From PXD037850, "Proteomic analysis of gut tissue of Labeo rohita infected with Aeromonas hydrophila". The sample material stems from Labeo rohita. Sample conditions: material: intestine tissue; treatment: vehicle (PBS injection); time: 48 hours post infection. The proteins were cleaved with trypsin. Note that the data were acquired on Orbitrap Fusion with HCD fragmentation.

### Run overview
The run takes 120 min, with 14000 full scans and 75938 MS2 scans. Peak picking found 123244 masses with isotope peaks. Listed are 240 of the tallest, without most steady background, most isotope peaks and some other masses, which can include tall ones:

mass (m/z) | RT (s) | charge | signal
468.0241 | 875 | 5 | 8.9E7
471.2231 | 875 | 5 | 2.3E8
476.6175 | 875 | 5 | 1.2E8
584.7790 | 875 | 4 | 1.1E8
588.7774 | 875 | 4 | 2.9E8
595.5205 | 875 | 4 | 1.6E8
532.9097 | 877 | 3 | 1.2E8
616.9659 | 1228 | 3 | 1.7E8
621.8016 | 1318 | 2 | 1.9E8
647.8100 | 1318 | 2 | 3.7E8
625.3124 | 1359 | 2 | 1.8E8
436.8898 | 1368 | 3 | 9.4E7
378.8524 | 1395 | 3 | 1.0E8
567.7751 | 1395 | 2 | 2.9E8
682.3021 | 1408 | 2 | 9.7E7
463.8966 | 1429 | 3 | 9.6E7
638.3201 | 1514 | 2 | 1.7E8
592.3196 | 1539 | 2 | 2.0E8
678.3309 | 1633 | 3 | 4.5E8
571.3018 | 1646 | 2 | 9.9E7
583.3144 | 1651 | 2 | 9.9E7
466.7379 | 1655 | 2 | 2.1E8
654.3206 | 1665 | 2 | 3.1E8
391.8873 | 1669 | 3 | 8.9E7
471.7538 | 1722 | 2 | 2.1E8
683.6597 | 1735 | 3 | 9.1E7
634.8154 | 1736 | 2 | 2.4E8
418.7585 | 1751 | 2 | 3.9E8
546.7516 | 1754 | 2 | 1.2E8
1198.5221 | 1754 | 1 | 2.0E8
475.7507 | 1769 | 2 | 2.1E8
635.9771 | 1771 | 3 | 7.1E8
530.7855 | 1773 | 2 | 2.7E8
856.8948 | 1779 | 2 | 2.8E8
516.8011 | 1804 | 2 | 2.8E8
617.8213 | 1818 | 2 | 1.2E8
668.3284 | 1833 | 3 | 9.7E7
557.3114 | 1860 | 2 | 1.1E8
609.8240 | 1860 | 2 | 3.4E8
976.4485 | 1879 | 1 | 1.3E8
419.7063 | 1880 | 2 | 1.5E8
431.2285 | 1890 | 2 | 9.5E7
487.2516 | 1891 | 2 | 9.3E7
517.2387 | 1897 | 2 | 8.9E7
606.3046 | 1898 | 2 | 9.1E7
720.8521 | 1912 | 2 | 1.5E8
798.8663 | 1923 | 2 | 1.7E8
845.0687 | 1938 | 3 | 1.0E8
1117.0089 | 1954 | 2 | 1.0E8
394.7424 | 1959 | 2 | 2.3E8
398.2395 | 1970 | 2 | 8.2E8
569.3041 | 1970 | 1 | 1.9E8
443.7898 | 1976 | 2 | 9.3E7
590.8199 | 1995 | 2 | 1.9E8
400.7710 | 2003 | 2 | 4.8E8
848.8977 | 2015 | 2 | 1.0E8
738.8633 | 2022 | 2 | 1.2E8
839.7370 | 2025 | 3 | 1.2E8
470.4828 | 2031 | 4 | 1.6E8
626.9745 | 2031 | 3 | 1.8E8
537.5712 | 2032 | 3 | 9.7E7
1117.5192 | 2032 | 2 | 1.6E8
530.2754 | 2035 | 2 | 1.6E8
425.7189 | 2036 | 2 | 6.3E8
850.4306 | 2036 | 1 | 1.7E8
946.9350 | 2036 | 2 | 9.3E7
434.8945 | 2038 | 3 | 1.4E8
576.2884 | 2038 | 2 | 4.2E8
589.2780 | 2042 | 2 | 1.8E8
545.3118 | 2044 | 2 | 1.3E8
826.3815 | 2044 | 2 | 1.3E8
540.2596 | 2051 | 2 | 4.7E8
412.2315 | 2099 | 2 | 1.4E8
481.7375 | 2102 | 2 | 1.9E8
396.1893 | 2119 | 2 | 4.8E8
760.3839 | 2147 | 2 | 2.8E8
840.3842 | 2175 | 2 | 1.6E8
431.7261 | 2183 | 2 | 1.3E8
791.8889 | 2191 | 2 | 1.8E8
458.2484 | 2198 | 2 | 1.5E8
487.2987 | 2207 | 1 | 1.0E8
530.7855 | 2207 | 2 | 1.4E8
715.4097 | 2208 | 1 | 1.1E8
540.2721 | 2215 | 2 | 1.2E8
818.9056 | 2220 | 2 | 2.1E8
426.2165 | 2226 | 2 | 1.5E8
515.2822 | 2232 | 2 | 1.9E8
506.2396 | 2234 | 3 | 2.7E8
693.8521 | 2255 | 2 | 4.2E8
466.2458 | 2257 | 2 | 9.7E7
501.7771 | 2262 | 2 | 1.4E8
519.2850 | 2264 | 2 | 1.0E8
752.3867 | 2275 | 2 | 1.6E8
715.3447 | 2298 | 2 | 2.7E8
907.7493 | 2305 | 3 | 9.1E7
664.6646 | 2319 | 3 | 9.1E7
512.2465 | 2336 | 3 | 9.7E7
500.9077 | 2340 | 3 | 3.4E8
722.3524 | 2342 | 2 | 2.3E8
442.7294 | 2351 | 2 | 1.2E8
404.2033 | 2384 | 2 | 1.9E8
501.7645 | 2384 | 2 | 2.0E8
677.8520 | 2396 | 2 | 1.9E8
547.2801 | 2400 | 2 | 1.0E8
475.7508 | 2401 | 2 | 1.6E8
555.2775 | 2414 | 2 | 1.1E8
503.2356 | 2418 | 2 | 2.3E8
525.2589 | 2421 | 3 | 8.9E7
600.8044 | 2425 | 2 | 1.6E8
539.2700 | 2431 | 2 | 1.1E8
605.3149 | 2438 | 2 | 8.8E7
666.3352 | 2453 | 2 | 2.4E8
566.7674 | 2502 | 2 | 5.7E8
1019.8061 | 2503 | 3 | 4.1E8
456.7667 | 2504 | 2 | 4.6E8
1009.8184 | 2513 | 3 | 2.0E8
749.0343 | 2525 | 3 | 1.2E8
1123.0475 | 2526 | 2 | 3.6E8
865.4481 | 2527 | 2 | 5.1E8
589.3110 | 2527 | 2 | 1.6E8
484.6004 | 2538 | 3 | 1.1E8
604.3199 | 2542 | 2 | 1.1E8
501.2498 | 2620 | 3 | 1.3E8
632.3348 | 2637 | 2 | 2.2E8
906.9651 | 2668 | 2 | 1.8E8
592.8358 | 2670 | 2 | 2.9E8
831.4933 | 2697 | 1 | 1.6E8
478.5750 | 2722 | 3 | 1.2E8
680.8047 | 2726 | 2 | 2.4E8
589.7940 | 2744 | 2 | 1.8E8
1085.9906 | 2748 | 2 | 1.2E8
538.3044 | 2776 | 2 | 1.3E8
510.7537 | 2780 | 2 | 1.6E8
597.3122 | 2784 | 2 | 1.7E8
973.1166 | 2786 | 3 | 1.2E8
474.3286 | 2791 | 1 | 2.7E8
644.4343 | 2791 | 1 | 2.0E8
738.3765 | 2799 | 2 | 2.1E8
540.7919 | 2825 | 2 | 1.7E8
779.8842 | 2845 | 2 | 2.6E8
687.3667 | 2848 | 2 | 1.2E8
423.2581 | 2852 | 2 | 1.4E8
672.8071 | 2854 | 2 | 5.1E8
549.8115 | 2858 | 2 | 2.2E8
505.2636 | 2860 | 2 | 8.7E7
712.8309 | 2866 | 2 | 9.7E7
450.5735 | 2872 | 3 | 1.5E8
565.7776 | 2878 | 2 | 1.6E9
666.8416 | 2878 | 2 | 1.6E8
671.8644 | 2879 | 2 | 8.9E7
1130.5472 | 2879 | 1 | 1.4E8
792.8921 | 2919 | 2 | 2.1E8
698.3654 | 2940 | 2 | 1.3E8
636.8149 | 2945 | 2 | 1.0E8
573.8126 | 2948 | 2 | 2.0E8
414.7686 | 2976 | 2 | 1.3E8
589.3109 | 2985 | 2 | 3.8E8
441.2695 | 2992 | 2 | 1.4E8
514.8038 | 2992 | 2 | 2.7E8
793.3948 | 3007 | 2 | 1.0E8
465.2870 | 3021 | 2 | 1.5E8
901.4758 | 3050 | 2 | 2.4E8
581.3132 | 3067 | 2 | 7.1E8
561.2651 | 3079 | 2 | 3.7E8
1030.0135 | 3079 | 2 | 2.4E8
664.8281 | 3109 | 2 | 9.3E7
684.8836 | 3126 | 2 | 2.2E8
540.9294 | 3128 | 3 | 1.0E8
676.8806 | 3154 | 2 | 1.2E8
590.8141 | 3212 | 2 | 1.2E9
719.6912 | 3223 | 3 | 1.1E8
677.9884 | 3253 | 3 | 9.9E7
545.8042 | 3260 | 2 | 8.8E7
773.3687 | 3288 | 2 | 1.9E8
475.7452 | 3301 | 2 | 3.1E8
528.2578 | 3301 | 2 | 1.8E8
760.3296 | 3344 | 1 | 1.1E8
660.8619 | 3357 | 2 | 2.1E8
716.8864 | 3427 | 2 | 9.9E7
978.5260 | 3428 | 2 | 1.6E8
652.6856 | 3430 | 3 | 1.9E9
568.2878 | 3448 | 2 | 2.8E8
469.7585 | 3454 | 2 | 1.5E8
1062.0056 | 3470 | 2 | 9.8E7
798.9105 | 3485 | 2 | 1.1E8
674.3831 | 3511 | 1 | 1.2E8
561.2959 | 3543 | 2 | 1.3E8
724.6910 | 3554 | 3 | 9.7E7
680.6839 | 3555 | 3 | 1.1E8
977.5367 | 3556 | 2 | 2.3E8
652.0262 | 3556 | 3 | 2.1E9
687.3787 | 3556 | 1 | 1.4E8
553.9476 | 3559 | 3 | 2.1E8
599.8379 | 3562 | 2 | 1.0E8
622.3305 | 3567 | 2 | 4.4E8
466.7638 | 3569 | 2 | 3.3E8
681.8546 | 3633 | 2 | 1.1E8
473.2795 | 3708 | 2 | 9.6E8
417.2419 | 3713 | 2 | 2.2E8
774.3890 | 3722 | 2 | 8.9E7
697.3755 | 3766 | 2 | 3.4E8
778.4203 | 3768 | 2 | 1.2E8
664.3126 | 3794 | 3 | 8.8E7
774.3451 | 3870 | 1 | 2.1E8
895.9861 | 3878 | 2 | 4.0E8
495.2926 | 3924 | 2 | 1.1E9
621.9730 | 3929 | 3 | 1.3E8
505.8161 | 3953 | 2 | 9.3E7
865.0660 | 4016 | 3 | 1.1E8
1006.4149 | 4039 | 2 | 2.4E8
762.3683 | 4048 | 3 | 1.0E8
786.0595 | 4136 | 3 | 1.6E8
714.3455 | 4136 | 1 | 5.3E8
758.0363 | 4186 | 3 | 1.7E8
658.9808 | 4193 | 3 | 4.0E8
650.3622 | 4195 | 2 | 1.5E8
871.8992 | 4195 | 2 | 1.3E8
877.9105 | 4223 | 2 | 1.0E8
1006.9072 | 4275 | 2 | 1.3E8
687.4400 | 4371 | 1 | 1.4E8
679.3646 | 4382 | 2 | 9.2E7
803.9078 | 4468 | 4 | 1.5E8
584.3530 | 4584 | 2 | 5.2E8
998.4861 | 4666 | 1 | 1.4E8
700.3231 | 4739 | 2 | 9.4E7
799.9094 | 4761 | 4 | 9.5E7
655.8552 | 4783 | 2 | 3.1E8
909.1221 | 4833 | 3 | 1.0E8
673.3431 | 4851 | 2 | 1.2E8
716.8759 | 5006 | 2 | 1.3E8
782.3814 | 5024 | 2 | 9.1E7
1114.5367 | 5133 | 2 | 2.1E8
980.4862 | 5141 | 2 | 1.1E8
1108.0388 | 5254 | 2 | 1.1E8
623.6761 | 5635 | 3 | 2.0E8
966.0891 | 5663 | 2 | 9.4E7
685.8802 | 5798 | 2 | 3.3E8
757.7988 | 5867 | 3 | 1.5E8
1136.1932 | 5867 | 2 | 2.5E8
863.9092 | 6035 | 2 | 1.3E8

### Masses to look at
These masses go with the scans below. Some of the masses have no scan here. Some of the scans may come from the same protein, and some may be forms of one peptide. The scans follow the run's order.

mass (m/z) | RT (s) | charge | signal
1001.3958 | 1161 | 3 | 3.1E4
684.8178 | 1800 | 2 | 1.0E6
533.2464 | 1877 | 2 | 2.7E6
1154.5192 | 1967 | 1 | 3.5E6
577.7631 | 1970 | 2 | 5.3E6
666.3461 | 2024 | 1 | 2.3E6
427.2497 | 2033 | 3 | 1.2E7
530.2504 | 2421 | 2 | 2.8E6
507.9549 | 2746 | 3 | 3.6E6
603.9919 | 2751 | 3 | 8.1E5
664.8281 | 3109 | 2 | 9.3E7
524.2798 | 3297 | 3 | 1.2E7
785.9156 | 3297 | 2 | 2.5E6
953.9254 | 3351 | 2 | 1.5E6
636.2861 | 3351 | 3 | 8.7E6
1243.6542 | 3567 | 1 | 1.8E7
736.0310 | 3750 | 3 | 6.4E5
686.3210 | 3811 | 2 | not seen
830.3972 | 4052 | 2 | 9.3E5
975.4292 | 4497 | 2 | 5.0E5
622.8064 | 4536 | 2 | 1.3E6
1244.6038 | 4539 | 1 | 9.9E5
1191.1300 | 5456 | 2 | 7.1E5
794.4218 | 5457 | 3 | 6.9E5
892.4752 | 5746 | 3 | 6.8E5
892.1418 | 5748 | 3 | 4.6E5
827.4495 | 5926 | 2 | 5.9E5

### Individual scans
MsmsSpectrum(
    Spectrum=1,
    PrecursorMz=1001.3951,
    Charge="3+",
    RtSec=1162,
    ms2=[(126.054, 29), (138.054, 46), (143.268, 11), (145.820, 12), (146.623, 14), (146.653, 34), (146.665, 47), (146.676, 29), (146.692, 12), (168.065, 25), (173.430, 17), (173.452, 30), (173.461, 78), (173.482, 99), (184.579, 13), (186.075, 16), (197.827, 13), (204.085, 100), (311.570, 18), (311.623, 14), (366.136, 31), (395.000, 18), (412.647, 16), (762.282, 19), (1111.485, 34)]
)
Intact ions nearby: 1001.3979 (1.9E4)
Assignment: no reliable match

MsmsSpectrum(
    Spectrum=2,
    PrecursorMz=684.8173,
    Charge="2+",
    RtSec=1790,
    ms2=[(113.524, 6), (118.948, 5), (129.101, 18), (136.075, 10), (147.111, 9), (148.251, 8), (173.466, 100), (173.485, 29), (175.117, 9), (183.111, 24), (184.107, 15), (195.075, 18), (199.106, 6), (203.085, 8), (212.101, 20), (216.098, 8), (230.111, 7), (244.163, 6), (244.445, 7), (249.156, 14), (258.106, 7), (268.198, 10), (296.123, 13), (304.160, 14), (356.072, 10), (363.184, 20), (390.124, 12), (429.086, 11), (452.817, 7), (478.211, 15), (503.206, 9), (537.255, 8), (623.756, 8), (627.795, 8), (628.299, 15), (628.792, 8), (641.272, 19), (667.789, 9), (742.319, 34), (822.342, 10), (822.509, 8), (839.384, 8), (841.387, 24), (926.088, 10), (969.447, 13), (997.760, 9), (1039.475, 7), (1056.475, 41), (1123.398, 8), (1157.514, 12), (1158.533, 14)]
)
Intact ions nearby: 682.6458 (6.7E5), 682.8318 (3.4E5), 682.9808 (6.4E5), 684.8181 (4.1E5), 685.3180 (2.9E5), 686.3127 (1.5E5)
Assignment: NPTSQVTYDSEK
Reliability: 99%
Other contenders: -
Protein: Protein unc-93 homolog A (H4Q32_015081, A0ABQ8LNH2)
Assigned peaks:
  1056.475 y9
  742.319 y6
  841.387 y7
  363.184 y3
  212.101 b2
  641.272 y5
  195.075 b2-NH3
  129.101 y1-H2O
  184.107 a2
  478.211 y4
  969.447 y8
  296.123 b3-NH3
  1157.514 y10
  136.075 imm Y
  147.111 y1
  627.795 y11 2+

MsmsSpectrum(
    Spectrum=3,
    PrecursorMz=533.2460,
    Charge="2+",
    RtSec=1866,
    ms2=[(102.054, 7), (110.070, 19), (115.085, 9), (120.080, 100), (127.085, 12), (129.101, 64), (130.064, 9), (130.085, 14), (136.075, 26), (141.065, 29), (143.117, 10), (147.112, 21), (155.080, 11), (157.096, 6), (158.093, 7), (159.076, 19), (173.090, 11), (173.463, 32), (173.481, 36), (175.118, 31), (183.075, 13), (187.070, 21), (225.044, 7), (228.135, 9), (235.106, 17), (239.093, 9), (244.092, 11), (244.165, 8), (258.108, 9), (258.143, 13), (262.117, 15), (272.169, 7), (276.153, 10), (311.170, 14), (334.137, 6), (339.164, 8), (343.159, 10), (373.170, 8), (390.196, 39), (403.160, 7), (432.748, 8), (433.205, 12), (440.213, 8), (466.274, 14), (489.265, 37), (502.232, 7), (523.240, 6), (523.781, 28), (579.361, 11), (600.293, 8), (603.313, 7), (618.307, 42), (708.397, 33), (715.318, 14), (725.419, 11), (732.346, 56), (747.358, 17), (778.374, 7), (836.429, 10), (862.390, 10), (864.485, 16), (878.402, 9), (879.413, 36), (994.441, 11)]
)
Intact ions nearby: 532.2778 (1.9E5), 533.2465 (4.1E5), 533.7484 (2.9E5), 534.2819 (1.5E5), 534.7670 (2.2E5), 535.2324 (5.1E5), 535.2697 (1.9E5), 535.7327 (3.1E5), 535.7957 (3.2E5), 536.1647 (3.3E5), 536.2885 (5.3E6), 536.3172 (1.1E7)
Assignment: ADFNEVNEK
Reliability: 99%
Other contenders: -
Protein: Protein unc-93 homolog A (H4Q32_015081, A0ABQ8LNH2)
Assigned peaks:
  120.080 imm F
  129.101 y1-H2O
  732.346 y6
  618.307 y5
  390.196 y3
  489.265 y4
  879.413 y7
  147.112 y1
  187.070 b2
  159.076 a2
  262.117 int FN
  715.318 y6-NH3
  130.085 y1-NH3
  258.143 y2-H2O
  994.441 y8
  244.092 int NE
  276.153 y2
  343.159 int NEV
  862.390 y7-NH3
  440.213 y7 2+
  600.293 y5-H2O
  373.170 y3-NH3
  102.054 imm E
  334.137 b3

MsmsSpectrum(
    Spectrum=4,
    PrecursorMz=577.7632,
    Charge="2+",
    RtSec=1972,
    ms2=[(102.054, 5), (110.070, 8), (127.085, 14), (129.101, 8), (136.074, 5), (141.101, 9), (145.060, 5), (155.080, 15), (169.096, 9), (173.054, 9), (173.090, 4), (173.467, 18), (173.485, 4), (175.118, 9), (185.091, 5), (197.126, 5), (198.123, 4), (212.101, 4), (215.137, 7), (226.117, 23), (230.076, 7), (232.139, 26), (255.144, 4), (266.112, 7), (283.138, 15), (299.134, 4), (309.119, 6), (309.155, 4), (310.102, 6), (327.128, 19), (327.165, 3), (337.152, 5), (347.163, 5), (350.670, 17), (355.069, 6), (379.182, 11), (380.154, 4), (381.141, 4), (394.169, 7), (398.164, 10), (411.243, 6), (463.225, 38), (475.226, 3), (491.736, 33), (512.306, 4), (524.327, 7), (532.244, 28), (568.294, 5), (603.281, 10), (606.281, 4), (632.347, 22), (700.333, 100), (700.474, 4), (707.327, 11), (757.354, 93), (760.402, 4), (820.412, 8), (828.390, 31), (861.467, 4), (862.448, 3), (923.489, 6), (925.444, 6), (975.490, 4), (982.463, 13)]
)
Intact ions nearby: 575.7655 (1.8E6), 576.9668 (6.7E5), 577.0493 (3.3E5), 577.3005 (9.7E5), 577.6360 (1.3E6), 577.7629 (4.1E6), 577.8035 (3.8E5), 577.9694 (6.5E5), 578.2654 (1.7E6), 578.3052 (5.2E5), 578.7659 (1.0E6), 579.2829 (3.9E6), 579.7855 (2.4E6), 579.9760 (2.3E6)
Assignment: (pyro)-QAQSGPQDQGR
Reliability: 98%
Other contenders: -
Protein: Bucky ball (H4Q32_004128, A0ABQ8MZH7)
Assigned peaks:
  700.333 y6
  757.354 y7
  232.139 y2
  226.117 int PQ
  350.670 y6 2+
  283.138 a3
  155.080 a2
  379.182 y7 2+
  603.281 y5
  398.164 b4
  175.118 y1
  145.060 int SG
  198.123 int PQ-CO
  381.141 b4-NH3
  380.154 b4-H2O
  475.226 y4

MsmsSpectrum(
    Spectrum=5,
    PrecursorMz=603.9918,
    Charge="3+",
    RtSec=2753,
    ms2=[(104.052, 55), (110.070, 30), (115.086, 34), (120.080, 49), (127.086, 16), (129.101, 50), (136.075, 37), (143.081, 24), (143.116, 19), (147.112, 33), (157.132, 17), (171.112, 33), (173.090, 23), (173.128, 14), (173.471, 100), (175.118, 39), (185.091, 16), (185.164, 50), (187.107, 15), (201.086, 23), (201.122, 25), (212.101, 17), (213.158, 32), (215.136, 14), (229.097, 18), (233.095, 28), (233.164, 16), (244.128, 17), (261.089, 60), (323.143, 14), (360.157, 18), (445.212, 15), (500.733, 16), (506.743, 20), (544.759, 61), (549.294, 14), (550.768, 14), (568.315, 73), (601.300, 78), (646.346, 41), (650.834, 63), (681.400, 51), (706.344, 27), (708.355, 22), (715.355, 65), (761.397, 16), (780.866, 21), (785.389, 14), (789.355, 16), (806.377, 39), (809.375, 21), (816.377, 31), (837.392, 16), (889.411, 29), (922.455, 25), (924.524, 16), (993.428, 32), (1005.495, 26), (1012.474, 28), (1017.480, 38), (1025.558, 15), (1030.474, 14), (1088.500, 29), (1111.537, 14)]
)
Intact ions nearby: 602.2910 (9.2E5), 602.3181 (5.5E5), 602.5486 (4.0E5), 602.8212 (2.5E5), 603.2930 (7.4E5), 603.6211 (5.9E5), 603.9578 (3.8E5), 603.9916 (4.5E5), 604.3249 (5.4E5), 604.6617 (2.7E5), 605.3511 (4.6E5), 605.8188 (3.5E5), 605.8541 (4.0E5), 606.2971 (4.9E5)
Assignment: SGVYQHLTGSVLGGHAVK
Reliability: 90%
Other contenders: -
Protein: Cathepsin B (ROHU_014567, A0A498NTQ5)
Assigned peaks:
  568.315 y6
  681.400 y7
  129.101 y1-H2O
  136.075 imm Y
  147.112 y1
  110.070 imm H
  1012.474 b10-H2O
  506.743 b10-H2O 2+
  244.128 b3
  924.524 y10
  1025.558 y11
  785.389 b7
  1111.537 b11-H2O

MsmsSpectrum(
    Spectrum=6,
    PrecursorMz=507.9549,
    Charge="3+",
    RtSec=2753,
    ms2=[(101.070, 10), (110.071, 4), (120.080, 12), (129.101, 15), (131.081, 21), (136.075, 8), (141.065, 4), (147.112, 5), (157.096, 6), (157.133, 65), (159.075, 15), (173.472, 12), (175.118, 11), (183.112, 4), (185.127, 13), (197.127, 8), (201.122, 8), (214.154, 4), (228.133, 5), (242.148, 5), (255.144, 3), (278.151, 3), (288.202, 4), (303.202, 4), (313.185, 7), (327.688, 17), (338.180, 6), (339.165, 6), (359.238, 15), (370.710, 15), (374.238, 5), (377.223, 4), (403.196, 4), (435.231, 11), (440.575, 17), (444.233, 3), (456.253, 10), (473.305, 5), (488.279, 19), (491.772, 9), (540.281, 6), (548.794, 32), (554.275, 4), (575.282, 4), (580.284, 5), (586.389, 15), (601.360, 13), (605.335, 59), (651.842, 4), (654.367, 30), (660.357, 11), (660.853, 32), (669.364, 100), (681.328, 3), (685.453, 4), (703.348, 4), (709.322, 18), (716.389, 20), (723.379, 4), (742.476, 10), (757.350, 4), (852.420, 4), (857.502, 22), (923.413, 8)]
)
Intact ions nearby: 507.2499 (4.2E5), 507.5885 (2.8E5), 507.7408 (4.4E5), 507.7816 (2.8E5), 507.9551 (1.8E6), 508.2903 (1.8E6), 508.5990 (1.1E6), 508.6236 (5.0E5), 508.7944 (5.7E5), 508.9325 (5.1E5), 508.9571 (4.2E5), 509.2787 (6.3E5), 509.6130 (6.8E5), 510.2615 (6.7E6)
Assignment: AIQLNLEQRPSPR
Reliability: 99%
Other contenders: -
Protein: Sulfotransferase (ROHU_017123, A0A498NHS5)
Assigned peaks:
  669.364 y11 2+
  157.133 a2
  605.335 y10 2+
  660.853 y11-NH3 2+
  548.794 y9 2+
  370.710 y6 2+
  185.127 b2
  175.118 y1
  660.357 y11-H2O 2+
  435.231 y7 2+
  456.253 y4
  101.070 imm Q
  491.772 y8 2+
  313.185 b3
  540.281 y9-NH3 2+
  228.133 int LN
  242.148 int IQ
  723.379 y6-NH3
  852.420 y7-NH3
  214.154 int IQ-CO
  255.144 y2-NH3

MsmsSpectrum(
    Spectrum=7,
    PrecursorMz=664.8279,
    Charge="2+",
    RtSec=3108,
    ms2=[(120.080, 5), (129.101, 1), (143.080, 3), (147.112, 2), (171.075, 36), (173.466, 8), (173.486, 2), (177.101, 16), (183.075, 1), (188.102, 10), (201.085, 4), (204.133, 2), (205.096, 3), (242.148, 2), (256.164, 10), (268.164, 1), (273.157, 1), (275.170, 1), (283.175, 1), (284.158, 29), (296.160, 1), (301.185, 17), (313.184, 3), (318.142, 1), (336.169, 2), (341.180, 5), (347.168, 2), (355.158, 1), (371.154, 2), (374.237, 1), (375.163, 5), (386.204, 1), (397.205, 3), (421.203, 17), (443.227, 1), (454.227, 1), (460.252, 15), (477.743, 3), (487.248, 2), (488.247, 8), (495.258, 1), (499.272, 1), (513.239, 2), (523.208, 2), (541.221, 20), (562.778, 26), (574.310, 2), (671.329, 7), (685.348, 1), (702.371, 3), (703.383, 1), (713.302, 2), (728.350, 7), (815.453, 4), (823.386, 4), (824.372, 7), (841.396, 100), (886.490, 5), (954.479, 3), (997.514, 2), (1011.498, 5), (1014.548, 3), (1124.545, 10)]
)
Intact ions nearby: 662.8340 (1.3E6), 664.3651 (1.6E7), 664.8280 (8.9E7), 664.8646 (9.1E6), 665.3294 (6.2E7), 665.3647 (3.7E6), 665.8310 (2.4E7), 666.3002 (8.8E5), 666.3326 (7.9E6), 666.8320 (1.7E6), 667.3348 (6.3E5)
Assignment: unknown

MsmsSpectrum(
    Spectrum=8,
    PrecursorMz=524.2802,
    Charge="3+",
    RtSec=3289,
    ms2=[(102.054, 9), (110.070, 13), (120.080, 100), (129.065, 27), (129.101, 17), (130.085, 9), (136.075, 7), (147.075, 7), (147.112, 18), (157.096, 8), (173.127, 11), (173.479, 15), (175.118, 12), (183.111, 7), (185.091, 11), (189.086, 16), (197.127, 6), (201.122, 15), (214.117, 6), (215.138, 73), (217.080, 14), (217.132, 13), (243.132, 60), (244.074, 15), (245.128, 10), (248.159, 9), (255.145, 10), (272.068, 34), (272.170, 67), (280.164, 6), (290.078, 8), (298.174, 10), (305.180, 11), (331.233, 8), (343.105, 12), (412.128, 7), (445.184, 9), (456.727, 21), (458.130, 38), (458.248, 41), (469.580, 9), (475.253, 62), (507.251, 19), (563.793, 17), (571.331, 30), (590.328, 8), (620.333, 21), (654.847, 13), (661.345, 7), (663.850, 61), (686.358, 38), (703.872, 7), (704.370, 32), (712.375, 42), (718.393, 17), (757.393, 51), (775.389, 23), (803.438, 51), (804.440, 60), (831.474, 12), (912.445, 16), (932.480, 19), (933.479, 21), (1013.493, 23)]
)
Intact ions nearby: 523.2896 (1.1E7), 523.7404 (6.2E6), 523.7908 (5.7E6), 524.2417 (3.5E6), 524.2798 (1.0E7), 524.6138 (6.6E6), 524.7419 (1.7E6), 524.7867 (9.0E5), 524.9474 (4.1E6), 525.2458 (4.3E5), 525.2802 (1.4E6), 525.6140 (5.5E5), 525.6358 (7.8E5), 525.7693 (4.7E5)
Assignment: FPSLLTHNENLGTK
Reliability: 99%
Other contenders: -
Protein: Large ribosomal subunit protein uL1 (ROHU_018533, A0A498NF37)
Assigned peaks:
  120.080 imm F
  475.253 y13 3+
  663.850 y12 2+
  712.375 y13 2+
  1013.493 y9
  775.389 y7
  456.727 y8 2+
  620.333 y11 2+
  507.251 y9 2+
  147.112 y1
  563.793 y10 2+
  129.101 y1-H2O
  912.445 y8
  201.122 y4-NH3 2+
  110.070 imm H
  654.847 y12-H2O 2+
  217.132 a2
  305.180 y3
  245.128 b2
  298.174 int PSL
  102.054 imm E
  248.159 y2
  130.085 y1-NH3
  661.345 y6
  280.164 int PSL-H2O
Likely co-fragmented peptide: LEVNMQALK [z=2] - b2 243.132, y3 331.233, y5 590.328, y6 704.370, y7 803.438, y8 932.480

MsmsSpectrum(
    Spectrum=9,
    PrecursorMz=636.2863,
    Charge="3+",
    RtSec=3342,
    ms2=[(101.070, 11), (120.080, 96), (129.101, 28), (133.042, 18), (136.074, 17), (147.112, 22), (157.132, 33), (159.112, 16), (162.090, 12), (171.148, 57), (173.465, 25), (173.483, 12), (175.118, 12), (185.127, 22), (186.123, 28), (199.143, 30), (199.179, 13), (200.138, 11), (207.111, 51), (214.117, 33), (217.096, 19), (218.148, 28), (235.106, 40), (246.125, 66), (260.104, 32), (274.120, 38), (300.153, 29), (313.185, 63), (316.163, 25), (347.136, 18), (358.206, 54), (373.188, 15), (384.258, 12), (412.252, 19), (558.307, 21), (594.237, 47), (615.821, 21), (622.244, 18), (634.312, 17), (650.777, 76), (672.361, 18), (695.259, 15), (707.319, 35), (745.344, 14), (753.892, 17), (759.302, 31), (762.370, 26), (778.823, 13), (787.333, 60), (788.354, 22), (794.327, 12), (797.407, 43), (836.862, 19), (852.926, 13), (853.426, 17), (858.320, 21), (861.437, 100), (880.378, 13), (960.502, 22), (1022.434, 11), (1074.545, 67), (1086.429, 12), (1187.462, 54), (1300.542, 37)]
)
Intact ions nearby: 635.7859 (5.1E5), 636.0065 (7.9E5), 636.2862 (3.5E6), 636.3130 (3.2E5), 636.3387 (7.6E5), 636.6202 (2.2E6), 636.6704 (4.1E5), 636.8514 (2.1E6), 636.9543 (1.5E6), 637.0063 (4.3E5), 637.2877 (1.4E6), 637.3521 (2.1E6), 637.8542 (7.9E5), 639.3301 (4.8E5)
Assignment: FSVC(cam)ILGDQQHC(cam)DEAK
Reliability: 99%
Other contenders: -
Protein: Large ribosomal subunit protein uL1 (ROHU_018533, A0A498NF37)
Assigned peaks:
  120.080 imm F
  650.777 y11 2+
  787.333 y13 2+
  1187.462 y10
  207.111 a2
  594.237 y10 2+
  235.106 b2
  1300.542 y11
  707.319 y12 2+
  759.302 y6
  129.101 y1-H2O
  218.148 y2
  316.163 b3-H2O
  147.112 y1
  217.096 b2-H2O
  836.862 y14 2+
  133.042 imm C(cam)
  622.244 y5
  347.136 int SVC(cam)
  373.188 int VC(cam)I
  778.823 y13-NH3 2+
  880.378 y15 2+
  200.138 y2-H2O
  101.070 imm Q
Likely co-fragmented peptide: VVNVVQFEPNK [z=2] - b2 199.143, b3 313.185, y3 358.206, b4 412.252, y5 634.312, y6 762.370, y7 861.437, y8 960.502, y9 1074.545

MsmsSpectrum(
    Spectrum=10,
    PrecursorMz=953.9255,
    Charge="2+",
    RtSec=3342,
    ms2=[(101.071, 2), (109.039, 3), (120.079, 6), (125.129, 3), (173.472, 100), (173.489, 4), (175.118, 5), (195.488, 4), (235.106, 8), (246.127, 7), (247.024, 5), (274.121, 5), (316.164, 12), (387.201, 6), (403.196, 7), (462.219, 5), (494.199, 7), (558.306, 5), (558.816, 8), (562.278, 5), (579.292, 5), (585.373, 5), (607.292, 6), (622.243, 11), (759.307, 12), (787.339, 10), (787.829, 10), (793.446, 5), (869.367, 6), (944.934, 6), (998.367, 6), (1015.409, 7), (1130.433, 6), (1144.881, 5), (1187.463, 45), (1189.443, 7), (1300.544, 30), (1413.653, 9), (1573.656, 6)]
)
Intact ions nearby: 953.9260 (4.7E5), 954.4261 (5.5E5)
Same neutral mass as scan 9, in a different charge state and at about the same time. Shared peaks include that scan's b2, y5, y6, y10, y11 and y13 2+.
Assignment: FSVC(cam)ILGDQQHC(cam)DEAK
Reliability: 99%
Other contenders: -
Protein: Large ribosomal subunit protein uL1 (ROHU_018533, A0A498NF37)
Assigned peaks:
  1187.463 y10
  1300.544 y11
  316.164 b3-H2O
  759.307 y6
  622.243 y5
  787.339 y13 2+
  1413.653 y12
  235.106 b2
  494.199 b4
  1015.409 y8
  246.127 int C(cam)I-CO
  1573.656 y13
  120.079 imm F
  607.292 b5
  387.201 int C(cam)IL
  1130.433 y9
  944.934 precursor-H2O 2+
  869.367 y7-H2O
  579.292 a5
  462.219 y4
  274.121 int C(cam)I
  101.071 imm Q

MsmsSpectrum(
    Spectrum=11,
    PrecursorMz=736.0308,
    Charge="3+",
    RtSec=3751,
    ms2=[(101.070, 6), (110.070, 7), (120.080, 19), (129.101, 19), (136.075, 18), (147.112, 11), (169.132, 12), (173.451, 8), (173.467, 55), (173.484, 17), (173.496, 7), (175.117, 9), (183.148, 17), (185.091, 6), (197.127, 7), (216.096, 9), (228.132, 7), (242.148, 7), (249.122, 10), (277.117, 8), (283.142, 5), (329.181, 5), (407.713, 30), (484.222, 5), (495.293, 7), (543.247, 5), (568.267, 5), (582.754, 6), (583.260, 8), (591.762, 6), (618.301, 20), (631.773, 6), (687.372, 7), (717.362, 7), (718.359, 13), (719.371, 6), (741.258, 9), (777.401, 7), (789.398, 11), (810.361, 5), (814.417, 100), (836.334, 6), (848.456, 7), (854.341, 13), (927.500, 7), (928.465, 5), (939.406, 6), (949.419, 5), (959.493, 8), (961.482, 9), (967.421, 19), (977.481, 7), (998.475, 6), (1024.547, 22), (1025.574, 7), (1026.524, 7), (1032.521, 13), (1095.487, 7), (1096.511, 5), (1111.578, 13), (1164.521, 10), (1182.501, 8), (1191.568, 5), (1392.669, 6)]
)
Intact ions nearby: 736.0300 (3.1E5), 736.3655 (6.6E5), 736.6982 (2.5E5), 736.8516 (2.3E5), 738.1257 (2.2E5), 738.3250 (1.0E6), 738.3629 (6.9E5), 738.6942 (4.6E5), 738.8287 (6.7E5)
Assignment: EAENHC(cam)ILQSPIPVSC(cam)PVR
Reliability: 99%
Other contenders: -
Protein: Palmitoyl-protein thioesterase ABHD10, mitochondrial (H4Q32_002166, A0ABQ8MQB2)
Assigned peaks:
  814.417 y7
  407.713 y7 2+
  1024.547 y9
  618.301 y5
  967.421 b8
  854.341 b7
  1111.578 y10
  169.132 int PV-CO
  1164.521 b10-H2O
  216.096 int QS
  741.258 b6
  175.117 y1
  1182.501 b10
  583.260 b10-NH3 2+
  927.500 y8
  717.362 y6
  1095.487 b9
  242.148 int LQ
  110.070 imm H
  197.127 int PV
  185.091 int SP
  836.334 b7-H2O
  591.762 b10 2+
  1392.669 b12
  101.070 imm Q
  582.754 b10-H2O 2+
  631.773 b11-NH3 2+
  949.419 b8-H2O
  329.181 int LQS
  484.222 b8 2+

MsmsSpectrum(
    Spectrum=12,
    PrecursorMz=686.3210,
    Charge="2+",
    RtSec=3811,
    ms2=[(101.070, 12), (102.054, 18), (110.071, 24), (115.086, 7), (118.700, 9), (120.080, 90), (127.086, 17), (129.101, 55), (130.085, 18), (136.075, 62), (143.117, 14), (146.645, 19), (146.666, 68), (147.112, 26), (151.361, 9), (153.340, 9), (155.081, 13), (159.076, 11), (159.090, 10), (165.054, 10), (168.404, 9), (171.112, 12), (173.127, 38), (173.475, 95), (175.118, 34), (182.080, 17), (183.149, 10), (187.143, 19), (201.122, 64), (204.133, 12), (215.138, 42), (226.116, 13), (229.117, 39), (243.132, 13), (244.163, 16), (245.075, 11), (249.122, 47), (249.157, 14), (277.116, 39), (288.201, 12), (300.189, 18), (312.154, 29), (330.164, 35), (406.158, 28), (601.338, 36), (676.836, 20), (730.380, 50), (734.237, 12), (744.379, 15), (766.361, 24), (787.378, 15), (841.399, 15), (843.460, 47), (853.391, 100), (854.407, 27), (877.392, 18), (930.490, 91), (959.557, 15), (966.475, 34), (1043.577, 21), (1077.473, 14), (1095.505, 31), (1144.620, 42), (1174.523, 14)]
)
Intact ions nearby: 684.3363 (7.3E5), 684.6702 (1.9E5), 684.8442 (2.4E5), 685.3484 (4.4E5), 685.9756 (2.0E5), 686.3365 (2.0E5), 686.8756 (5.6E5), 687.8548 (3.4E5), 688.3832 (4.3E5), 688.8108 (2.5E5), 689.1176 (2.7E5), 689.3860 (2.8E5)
Assignment: FEEISC(cam)VNFAR
Reliability: 99%
Other contenders: -
Protein: FACT complex subunit SSRP1 (H4Q32_028388, A0ABQ8L9H0)
Assigned peaks:
  853.391 y7
  120.080 imm F
  249.122 a2
  277.116 b2
  330.164 int EIS
  966.475 y8
  175.118 y1
  312.154 int EIS-H2O
  406.158 b3
  766.361 y6
  102.054 imm E

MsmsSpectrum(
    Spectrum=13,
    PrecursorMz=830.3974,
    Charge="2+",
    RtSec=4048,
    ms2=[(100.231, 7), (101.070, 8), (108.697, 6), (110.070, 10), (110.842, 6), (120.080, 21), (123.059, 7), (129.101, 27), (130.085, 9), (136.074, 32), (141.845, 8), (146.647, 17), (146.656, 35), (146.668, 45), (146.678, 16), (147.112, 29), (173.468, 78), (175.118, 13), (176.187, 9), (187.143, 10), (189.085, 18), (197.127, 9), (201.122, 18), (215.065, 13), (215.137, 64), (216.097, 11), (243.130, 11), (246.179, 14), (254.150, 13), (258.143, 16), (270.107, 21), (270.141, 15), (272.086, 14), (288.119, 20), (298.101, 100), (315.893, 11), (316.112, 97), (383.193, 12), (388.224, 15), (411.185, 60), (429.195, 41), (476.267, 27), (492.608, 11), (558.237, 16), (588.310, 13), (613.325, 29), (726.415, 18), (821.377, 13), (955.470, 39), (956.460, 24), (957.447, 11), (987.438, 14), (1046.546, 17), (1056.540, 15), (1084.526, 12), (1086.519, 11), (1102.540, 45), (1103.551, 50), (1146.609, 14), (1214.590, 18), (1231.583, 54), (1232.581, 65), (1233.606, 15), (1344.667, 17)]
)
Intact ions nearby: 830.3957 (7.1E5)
Assignment: (ac)-GDTLEFNDIHTEVK
Reliability: 99%
Other contenders: -
Protein: FACT complex subunit SSRP1 (H4Q32_028388, A0ABQ8L9H0)
Assigned peaks:
  298.101 b3-H2O
  316.112 b3
  1232.581 y10 M+1
  215.137 int TL
  411.185 b4-H2O
  1231.583 y10
  1103.551 y9 M+1
  1102.540 y9
  429.195 b4
  955.470 y8
  613.325 y5
  147.112 y1
  476.267 y4
  129.101 y1-H2O
  120.080 imm F
  288.119 a3
  726.415 y6
  1344.667 y11
  558.237 b5
  246.179 y2
  215.065 b2
  821.377 precursor-H2O 2+
  1084.526 y9-H2O
  243.130 int LE
  187.143 int TL-CO
  110.070 imm H
  197.127 int TL-H2O
  130.085 y1-NH3

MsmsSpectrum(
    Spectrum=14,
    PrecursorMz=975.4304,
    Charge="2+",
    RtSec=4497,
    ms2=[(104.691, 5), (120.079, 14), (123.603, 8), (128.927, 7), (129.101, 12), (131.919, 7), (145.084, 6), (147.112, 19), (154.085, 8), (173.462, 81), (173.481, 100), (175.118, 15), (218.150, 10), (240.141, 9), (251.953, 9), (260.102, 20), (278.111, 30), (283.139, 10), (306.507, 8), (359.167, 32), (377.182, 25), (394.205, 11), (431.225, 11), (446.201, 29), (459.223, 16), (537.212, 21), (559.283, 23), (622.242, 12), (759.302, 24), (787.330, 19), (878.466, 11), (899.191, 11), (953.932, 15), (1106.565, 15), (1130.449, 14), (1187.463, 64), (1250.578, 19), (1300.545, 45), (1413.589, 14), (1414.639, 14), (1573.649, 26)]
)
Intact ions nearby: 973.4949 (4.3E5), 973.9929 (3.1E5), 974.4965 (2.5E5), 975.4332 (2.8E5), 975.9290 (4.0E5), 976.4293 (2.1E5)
Relative to scan 9, the neutral mass is about 43.01 Da heavier. Recurring here: scan 9's y1, y2, y5, y6, y10, y11 and y13 2+. Moved by the same mass: that scan's b2 to 278.111.
Assignment: (carb)-FSVC(cam)ILGDQQHC(cam)DEAK
Reliability: 80%
Other contenders: anything else (20%)
Protein: Large ribosomal subunit protein uL1 (ROHU_018533, A0A498NF37), if the peptide is right
Assigned peaks:
  1187.463 y10
  1300.545 y11
  359.167 b3-H2O
  278.111 b2
  1573.649 y13
  377.182 b3
  759.302 y6
  537.212 b4
  260.102 b2-H2O
  787.330 y13 2+
  147.112 y1
  120.079 imm F
  1130.449 y9
  622.242 y5
  129.101 y1-H2O
  218.150 y2

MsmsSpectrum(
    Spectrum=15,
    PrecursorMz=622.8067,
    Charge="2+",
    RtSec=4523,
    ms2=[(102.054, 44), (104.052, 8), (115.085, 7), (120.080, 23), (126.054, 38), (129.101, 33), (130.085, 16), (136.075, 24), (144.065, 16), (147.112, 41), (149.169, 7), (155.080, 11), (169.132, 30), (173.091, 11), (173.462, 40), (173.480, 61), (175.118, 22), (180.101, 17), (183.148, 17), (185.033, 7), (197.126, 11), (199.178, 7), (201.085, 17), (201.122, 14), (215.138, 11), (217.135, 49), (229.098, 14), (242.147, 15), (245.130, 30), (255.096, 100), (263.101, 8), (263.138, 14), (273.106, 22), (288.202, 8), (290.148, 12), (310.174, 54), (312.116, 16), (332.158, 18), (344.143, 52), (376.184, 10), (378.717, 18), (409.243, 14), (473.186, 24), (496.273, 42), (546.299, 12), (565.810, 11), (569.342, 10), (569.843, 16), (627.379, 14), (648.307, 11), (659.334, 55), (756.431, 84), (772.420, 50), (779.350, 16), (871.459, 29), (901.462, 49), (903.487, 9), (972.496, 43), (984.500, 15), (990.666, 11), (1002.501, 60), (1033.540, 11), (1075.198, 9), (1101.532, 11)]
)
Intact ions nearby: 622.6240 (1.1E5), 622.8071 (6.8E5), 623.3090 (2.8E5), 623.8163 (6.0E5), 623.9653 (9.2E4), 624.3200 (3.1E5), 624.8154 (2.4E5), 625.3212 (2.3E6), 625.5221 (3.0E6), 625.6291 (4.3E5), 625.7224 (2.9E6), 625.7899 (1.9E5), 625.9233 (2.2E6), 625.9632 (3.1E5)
Assignment: (ac)-TEAELYSVYK
Reliability: 99%
Other contenders: -
Protein: Sulfotransferase (ROHU_017123, A0A498NHS5)
Assigned peaks:
  255.096 b2-H2O
  659.334 y5
  310.174 y2
  344.143 b3
  772.420 y6
  901.462 y7
  102.054 imm E
  972.496 y8
  496.273 y4
  147.112 y1
  129.101 y1-H2O
  136.075 imm Y
  473.186 b4
  273.106 b2
  144.065 b1
  130.085 y1-NH3
  409.243 y3
  1101.532 y9

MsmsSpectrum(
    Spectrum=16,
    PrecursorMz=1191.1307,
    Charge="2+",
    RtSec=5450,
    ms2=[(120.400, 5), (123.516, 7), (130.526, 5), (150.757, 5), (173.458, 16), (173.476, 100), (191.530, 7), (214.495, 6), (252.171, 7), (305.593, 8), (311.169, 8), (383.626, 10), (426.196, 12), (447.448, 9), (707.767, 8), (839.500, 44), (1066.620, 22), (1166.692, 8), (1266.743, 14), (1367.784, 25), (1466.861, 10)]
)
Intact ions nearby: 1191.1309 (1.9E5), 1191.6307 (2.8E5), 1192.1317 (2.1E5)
Assignment: SVGDPNVDMVTTVNIPAVAVINR
Reliability: 60%
Other contenders: anything else (40%)
Protein: Lysosome membrane protein 2 (H4Q32_019817, A0ABQ8LMQ4), if the peptide is right
Assigned peaks:
  839.500 y8
  1367.784 y13
  1066.620 y10
  1266.743 y12
  426.196 int DPNV
  1466.861 y14
  311.169 int PNV

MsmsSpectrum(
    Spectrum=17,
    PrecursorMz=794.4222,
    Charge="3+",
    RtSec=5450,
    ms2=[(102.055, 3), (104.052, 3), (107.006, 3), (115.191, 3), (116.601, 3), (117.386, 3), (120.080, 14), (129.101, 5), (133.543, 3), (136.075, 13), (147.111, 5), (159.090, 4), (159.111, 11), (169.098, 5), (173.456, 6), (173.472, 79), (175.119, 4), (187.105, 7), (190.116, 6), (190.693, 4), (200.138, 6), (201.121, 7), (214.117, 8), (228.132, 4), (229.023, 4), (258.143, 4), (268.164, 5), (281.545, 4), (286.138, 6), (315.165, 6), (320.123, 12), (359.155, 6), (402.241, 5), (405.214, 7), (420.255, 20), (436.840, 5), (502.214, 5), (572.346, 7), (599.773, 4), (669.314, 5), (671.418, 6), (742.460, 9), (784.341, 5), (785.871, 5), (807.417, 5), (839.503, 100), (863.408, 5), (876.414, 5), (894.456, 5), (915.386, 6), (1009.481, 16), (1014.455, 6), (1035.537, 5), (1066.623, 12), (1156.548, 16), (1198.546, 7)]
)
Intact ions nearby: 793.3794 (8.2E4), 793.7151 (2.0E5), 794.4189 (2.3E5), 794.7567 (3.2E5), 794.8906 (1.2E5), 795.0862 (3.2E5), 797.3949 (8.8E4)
Assignment: SVGDPNVDMVTTVNIPAVAVINR
Reliability: 99%
Other contenders: -
Protein: Lysosome membrane protein 2 (H4Q32_019817, A0ABQ8LMQ4)
Assigned peaks:
  839.503 y8
  420.255 y8 2+
  1066.623 y10
  159.111 a2
  742.460 y7
  214.117 int NV
  572.346 y5
  187.105 b2
  201.121 int VT
  1198.546 b12-H2O
  200.138 int NI-CO
  671.418 y6
  1014.455 b10
  315.165 int TVN
  915.386 b9
  359.155 b4
  402.241 y3
  669.314 b7
  784.341 b8
  268.164 int PAV
  169.098 b2-H2O
  228.132 int NI
  175.119 y1
  104.052 imm M

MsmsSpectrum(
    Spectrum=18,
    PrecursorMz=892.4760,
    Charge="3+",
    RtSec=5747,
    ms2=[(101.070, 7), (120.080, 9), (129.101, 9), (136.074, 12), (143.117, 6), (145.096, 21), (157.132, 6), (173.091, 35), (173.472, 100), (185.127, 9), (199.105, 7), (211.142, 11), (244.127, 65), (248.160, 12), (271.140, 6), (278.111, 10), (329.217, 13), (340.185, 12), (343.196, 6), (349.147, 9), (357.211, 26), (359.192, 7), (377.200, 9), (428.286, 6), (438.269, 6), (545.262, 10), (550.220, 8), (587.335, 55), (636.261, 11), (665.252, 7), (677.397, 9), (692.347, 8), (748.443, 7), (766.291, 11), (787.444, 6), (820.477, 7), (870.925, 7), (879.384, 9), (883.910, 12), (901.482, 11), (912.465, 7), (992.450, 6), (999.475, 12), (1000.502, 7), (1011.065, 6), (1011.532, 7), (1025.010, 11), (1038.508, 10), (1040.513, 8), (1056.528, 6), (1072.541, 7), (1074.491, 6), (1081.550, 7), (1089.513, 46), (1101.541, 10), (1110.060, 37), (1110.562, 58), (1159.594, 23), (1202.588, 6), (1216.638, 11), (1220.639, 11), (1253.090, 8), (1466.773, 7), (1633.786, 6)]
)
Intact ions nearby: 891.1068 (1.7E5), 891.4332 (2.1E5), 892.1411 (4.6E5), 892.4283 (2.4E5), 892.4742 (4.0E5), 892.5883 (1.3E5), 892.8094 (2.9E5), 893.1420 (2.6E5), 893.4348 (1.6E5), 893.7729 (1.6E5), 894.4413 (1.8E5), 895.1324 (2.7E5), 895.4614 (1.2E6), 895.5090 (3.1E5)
Assignment: TAALVGISTAADHFVTAFNSLPIETK at M+1
Reliability: 99%
Other contenders: -
Protein: Palmitoyl-protein thioesterase ABHD10, mitochondrial (H4Q32_002166, A0ABQ8MQB2)
Assigned peaks:
  244.127 b3
  1110.562 y21 2+ M+1
  587.335 y5
  1110.060 y21 2+
  173.091 b2
  357.211 b4
  1159.594 y22 2+
  145.096 a2
  329.217 a4
  248.160 y2
  340.185 int PIE
  1025.010 y19 2+
  1220.639 y11
  211.142 int LP
  1101.541 y21-NH3 2+
  185.127 int AL
  129.101 y1-H2O
  120.080 imm F
  377.200 y3
  349.147 int FNS
  1081.550 y20 2+
  359.192 y3-H2O
  1466.773 y13
  1072.541 y20-H2O 2+
  787.444 y7
  438.269 b5-H2O
  157.132 int AL-CO

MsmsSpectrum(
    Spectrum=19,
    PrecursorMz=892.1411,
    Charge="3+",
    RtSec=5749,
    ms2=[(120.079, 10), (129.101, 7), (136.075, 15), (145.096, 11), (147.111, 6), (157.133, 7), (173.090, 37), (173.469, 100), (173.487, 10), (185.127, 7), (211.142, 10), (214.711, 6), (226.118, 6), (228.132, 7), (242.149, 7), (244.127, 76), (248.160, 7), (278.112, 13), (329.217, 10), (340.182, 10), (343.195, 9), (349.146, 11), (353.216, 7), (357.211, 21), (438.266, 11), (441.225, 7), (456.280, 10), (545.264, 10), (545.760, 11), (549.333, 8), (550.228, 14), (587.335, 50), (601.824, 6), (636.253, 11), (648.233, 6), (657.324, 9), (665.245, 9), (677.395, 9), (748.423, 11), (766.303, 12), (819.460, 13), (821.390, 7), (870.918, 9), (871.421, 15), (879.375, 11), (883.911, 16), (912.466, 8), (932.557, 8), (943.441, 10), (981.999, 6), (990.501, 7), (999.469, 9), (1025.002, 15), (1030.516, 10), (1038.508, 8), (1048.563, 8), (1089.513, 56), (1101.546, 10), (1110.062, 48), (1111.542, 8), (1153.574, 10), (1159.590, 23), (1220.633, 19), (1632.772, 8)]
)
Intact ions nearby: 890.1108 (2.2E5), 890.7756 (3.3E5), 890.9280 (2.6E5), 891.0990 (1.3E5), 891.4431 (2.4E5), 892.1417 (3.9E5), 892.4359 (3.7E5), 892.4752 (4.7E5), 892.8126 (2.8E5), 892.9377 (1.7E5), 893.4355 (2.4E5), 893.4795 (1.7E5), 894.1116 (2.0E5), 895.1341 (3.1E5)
Assignment: TAALVGISTAADHFVTAFNSLPIETK
Reliability: 90%
Other contenders: -
Protein: Palmitoyl-protein thioesterase ABHD10, mitochondrial (H4Q32_002166, A0ABQ8MQB2)
Assigned peaks:
  244.127 b3
  587.335 y5
  1110.062 y21 2+
  173.090 b2
  1159.590 y22 2+
  357.211 b4
  1220.633 y11
  1025.002 y19 2+
  145.096 a2
  349.146 int FNS
  438.266 b5-H2O
  340.182 int PIE
  120.079 imm F
  329.217 a4
  1101.546 y21-NH3 2+
  456.280 b5
  1048.563 y9
  248.160 y2
  129.101 y1-H2O
  147.111 y1
  601.824 y11-H2O 2+
  226.118 b3-H2O

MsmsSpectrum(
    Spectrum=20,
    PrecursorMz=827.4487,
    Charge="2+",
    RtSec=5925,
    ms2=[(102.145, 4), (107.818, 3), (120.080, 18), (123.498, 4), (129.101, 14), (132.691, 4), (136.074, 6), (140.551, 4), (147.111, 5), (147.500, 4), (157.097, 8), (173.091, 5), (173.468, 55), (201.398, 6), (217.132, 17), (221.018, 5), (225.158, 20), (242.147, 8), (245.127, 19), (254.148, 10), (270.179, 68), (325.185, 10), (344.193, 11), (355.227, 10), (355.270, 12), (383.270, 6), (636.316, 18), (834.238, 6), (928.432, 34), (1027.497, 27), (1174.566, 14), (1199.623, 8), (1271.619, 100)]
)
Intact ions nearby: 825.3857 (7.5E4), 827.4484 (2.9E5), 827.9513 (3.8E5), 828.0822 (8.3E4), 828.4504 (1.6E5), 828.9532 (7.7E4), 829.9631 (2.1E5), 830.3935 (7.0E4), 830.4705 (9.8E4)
Assignment: VGILPFVTGFEEFAK
Reliability: 99%
Other contenders: -
Protein: Exocyst complex component 1 (H4Q32_014769, A0ABQ8LMU1)
Assigned peaks:
  1271.619 y11
  270.179 b3
  928.432 y8
  1027.497 y9
  245.127 int PF
  636.316 y11 2+
  120.080 imm F
  217.132 int PF-CO
  1174.566 y10
  129.101 a2
  344.193 int PFV
  157.097 b2
  147.111 y1

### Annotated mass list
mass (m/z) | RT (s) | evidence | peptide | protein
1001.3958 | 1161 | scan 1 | not assigned | -
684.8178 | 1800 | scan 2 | NPTSQVTYDSEK | Protein unc-93 homolog A (A0ABQ8LNH2)
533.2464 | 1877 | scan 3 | ADFNEVNEK | Protein unc-93 homolog A (A0ABQ8LNH2)
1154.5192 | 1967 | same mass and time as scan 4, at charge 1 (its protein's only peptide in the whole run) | (pyro)-QAQSGPQDQGR | Bucky ball (A0ABQ8MZH7) (rests on one peptide)
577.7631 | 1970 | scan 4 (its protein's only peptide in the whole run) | (pyro)-QAQSGPQDQGR | Bucky ball (A0ABQ8MZH7) (rests on one peptide)
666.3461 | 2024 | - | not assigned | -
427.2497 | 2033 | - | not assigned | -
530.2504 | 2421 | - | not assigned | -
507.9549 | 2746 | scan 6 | AIQLNLEQRPSPR | Sulfotransferase (A0A498NHS5)
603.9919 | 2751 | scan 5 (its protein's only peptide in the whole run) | SGVYQHLTGSVLGGHAVK | Cathepsin B (A0A498NTQ5) (rests on one peptide)
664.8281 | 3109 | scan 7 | not assigned | -
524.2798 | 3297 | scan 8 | FPSLLTHNENLGTK | Large ribosomal subunit protein uL1 (A0A498NF37)
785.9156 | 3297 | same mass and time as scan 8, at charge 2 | FPSLLTHNENLGTK | Large ribosomal subunit protein uL1 (A0A498NF37)
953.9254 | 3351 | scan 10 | FSVC(cam)ILGDQQHC(cam)DEAK | Large ribosomal subunit protein uL1 (A0A498NF37)
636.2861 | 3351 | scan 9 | FSVC(cam)ILGDQQHC(cam)DEAK | Large ribosomal subunit protein uL1 (A0A498NF37)
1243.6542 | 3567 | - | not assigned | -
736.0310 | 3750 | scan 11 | EAENHC(cam)ILQSPIPVSC(cam)PVR | Palmitoyl-protein thioesterase ABHD10, mitochondrial (A0ABQ8MQB2)
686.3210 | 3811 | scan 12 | FEEISC(cam)VNFAR | FACT complex subunit SSRP1 (A0ABQ8L9H0)
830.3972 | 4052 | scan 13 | (ac)-GDTLEFNDIHTEVK | FACT complex subunit SSRP1 (A0ABQ8L9H0)
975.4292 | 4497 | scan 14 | (carb)-FSVC(cam)ILGDQQHC(cam)DEAK (uncertain) | Large ribosomal subunit protein uL1 (A0A498NF37), if the peptide is right
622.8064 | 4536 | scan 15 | (ac)-TEAELYSVYK | Sulfotransferase (A0A498NHS5)
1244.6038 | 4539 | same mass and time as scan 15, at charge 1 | (ac)-TEAELYSVYK | Sulfotransferase (A0A498NHS5)
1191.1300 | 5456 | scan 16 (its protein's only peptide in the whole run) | SVGDPNVDMVTTVNIPAVAVINR (uncertain) | Lysosome membrane protein 2 (A0ABQ8LMQ4), if the peptide is right (rests on one peptide)
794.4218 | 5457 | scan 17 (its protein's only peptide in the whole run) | SVGDPNVDMVTTVNIPAVAVINR | Lysosome membrane protein 2 (A0ABQ8LMQ4) (rests on one peptide)
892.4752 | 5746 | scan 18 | TAALVGISTAADHFVTAFNSLPIETK at M+1 | Palmitoyl-protein thioesterase ABHD10, mitochondrial (A0ABQ8MQB2)
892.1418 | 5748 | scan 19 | TAALVGISTAADHFVTAFNSLPIETK | Palmitoyl-protein thioesterase ABHD10, mitochondrial (A0ABQ8MQB2)
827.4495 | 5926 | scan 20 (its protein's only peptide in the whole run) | VGILPFVTGFEEFAK | Exocyst complex component 1 (A0ABQ8LMU1) (rests on one peptide)

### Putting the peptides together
- Scans 2 and 3: 2 peptides of Protein unc-93 homolog A (H4Q32_015081, A0ABQ8LNH2). These scans cover residues 417-428 and 432-440 of its 453 residues.
- Scans 6 and 15: 2 peptides of Sulfotransferase (ROHU_017123, A0A498NHS5). These scans cover residues 2-11 and 84-96 of its 287 residues.
- Scans 8, 9 and 10: 2 peptides of Large ribosomal subunit protein uL1 (ROHU_018533, A0A498NF37). These scans cover residues 1130-1145 and 1201-1214 of its 1562 residues. Scan 14 may belong here too.
- Scans 11, 18 and 19: 2 peptides of Palmitoyl-protein thioesterase ABHD10, mitochondrial (H4Q32_002166, A0ABQ8MQB2). These scans cover residues 228-253 and 283-301 of its 494 residues.
- Scans 12 and 13: 2 peptides of FACT complex subunit SSRP1 (H4Q32_028388, A0ABQ8L9H0). These scans cover residues 2-15 and 378-388 of its 699 residues.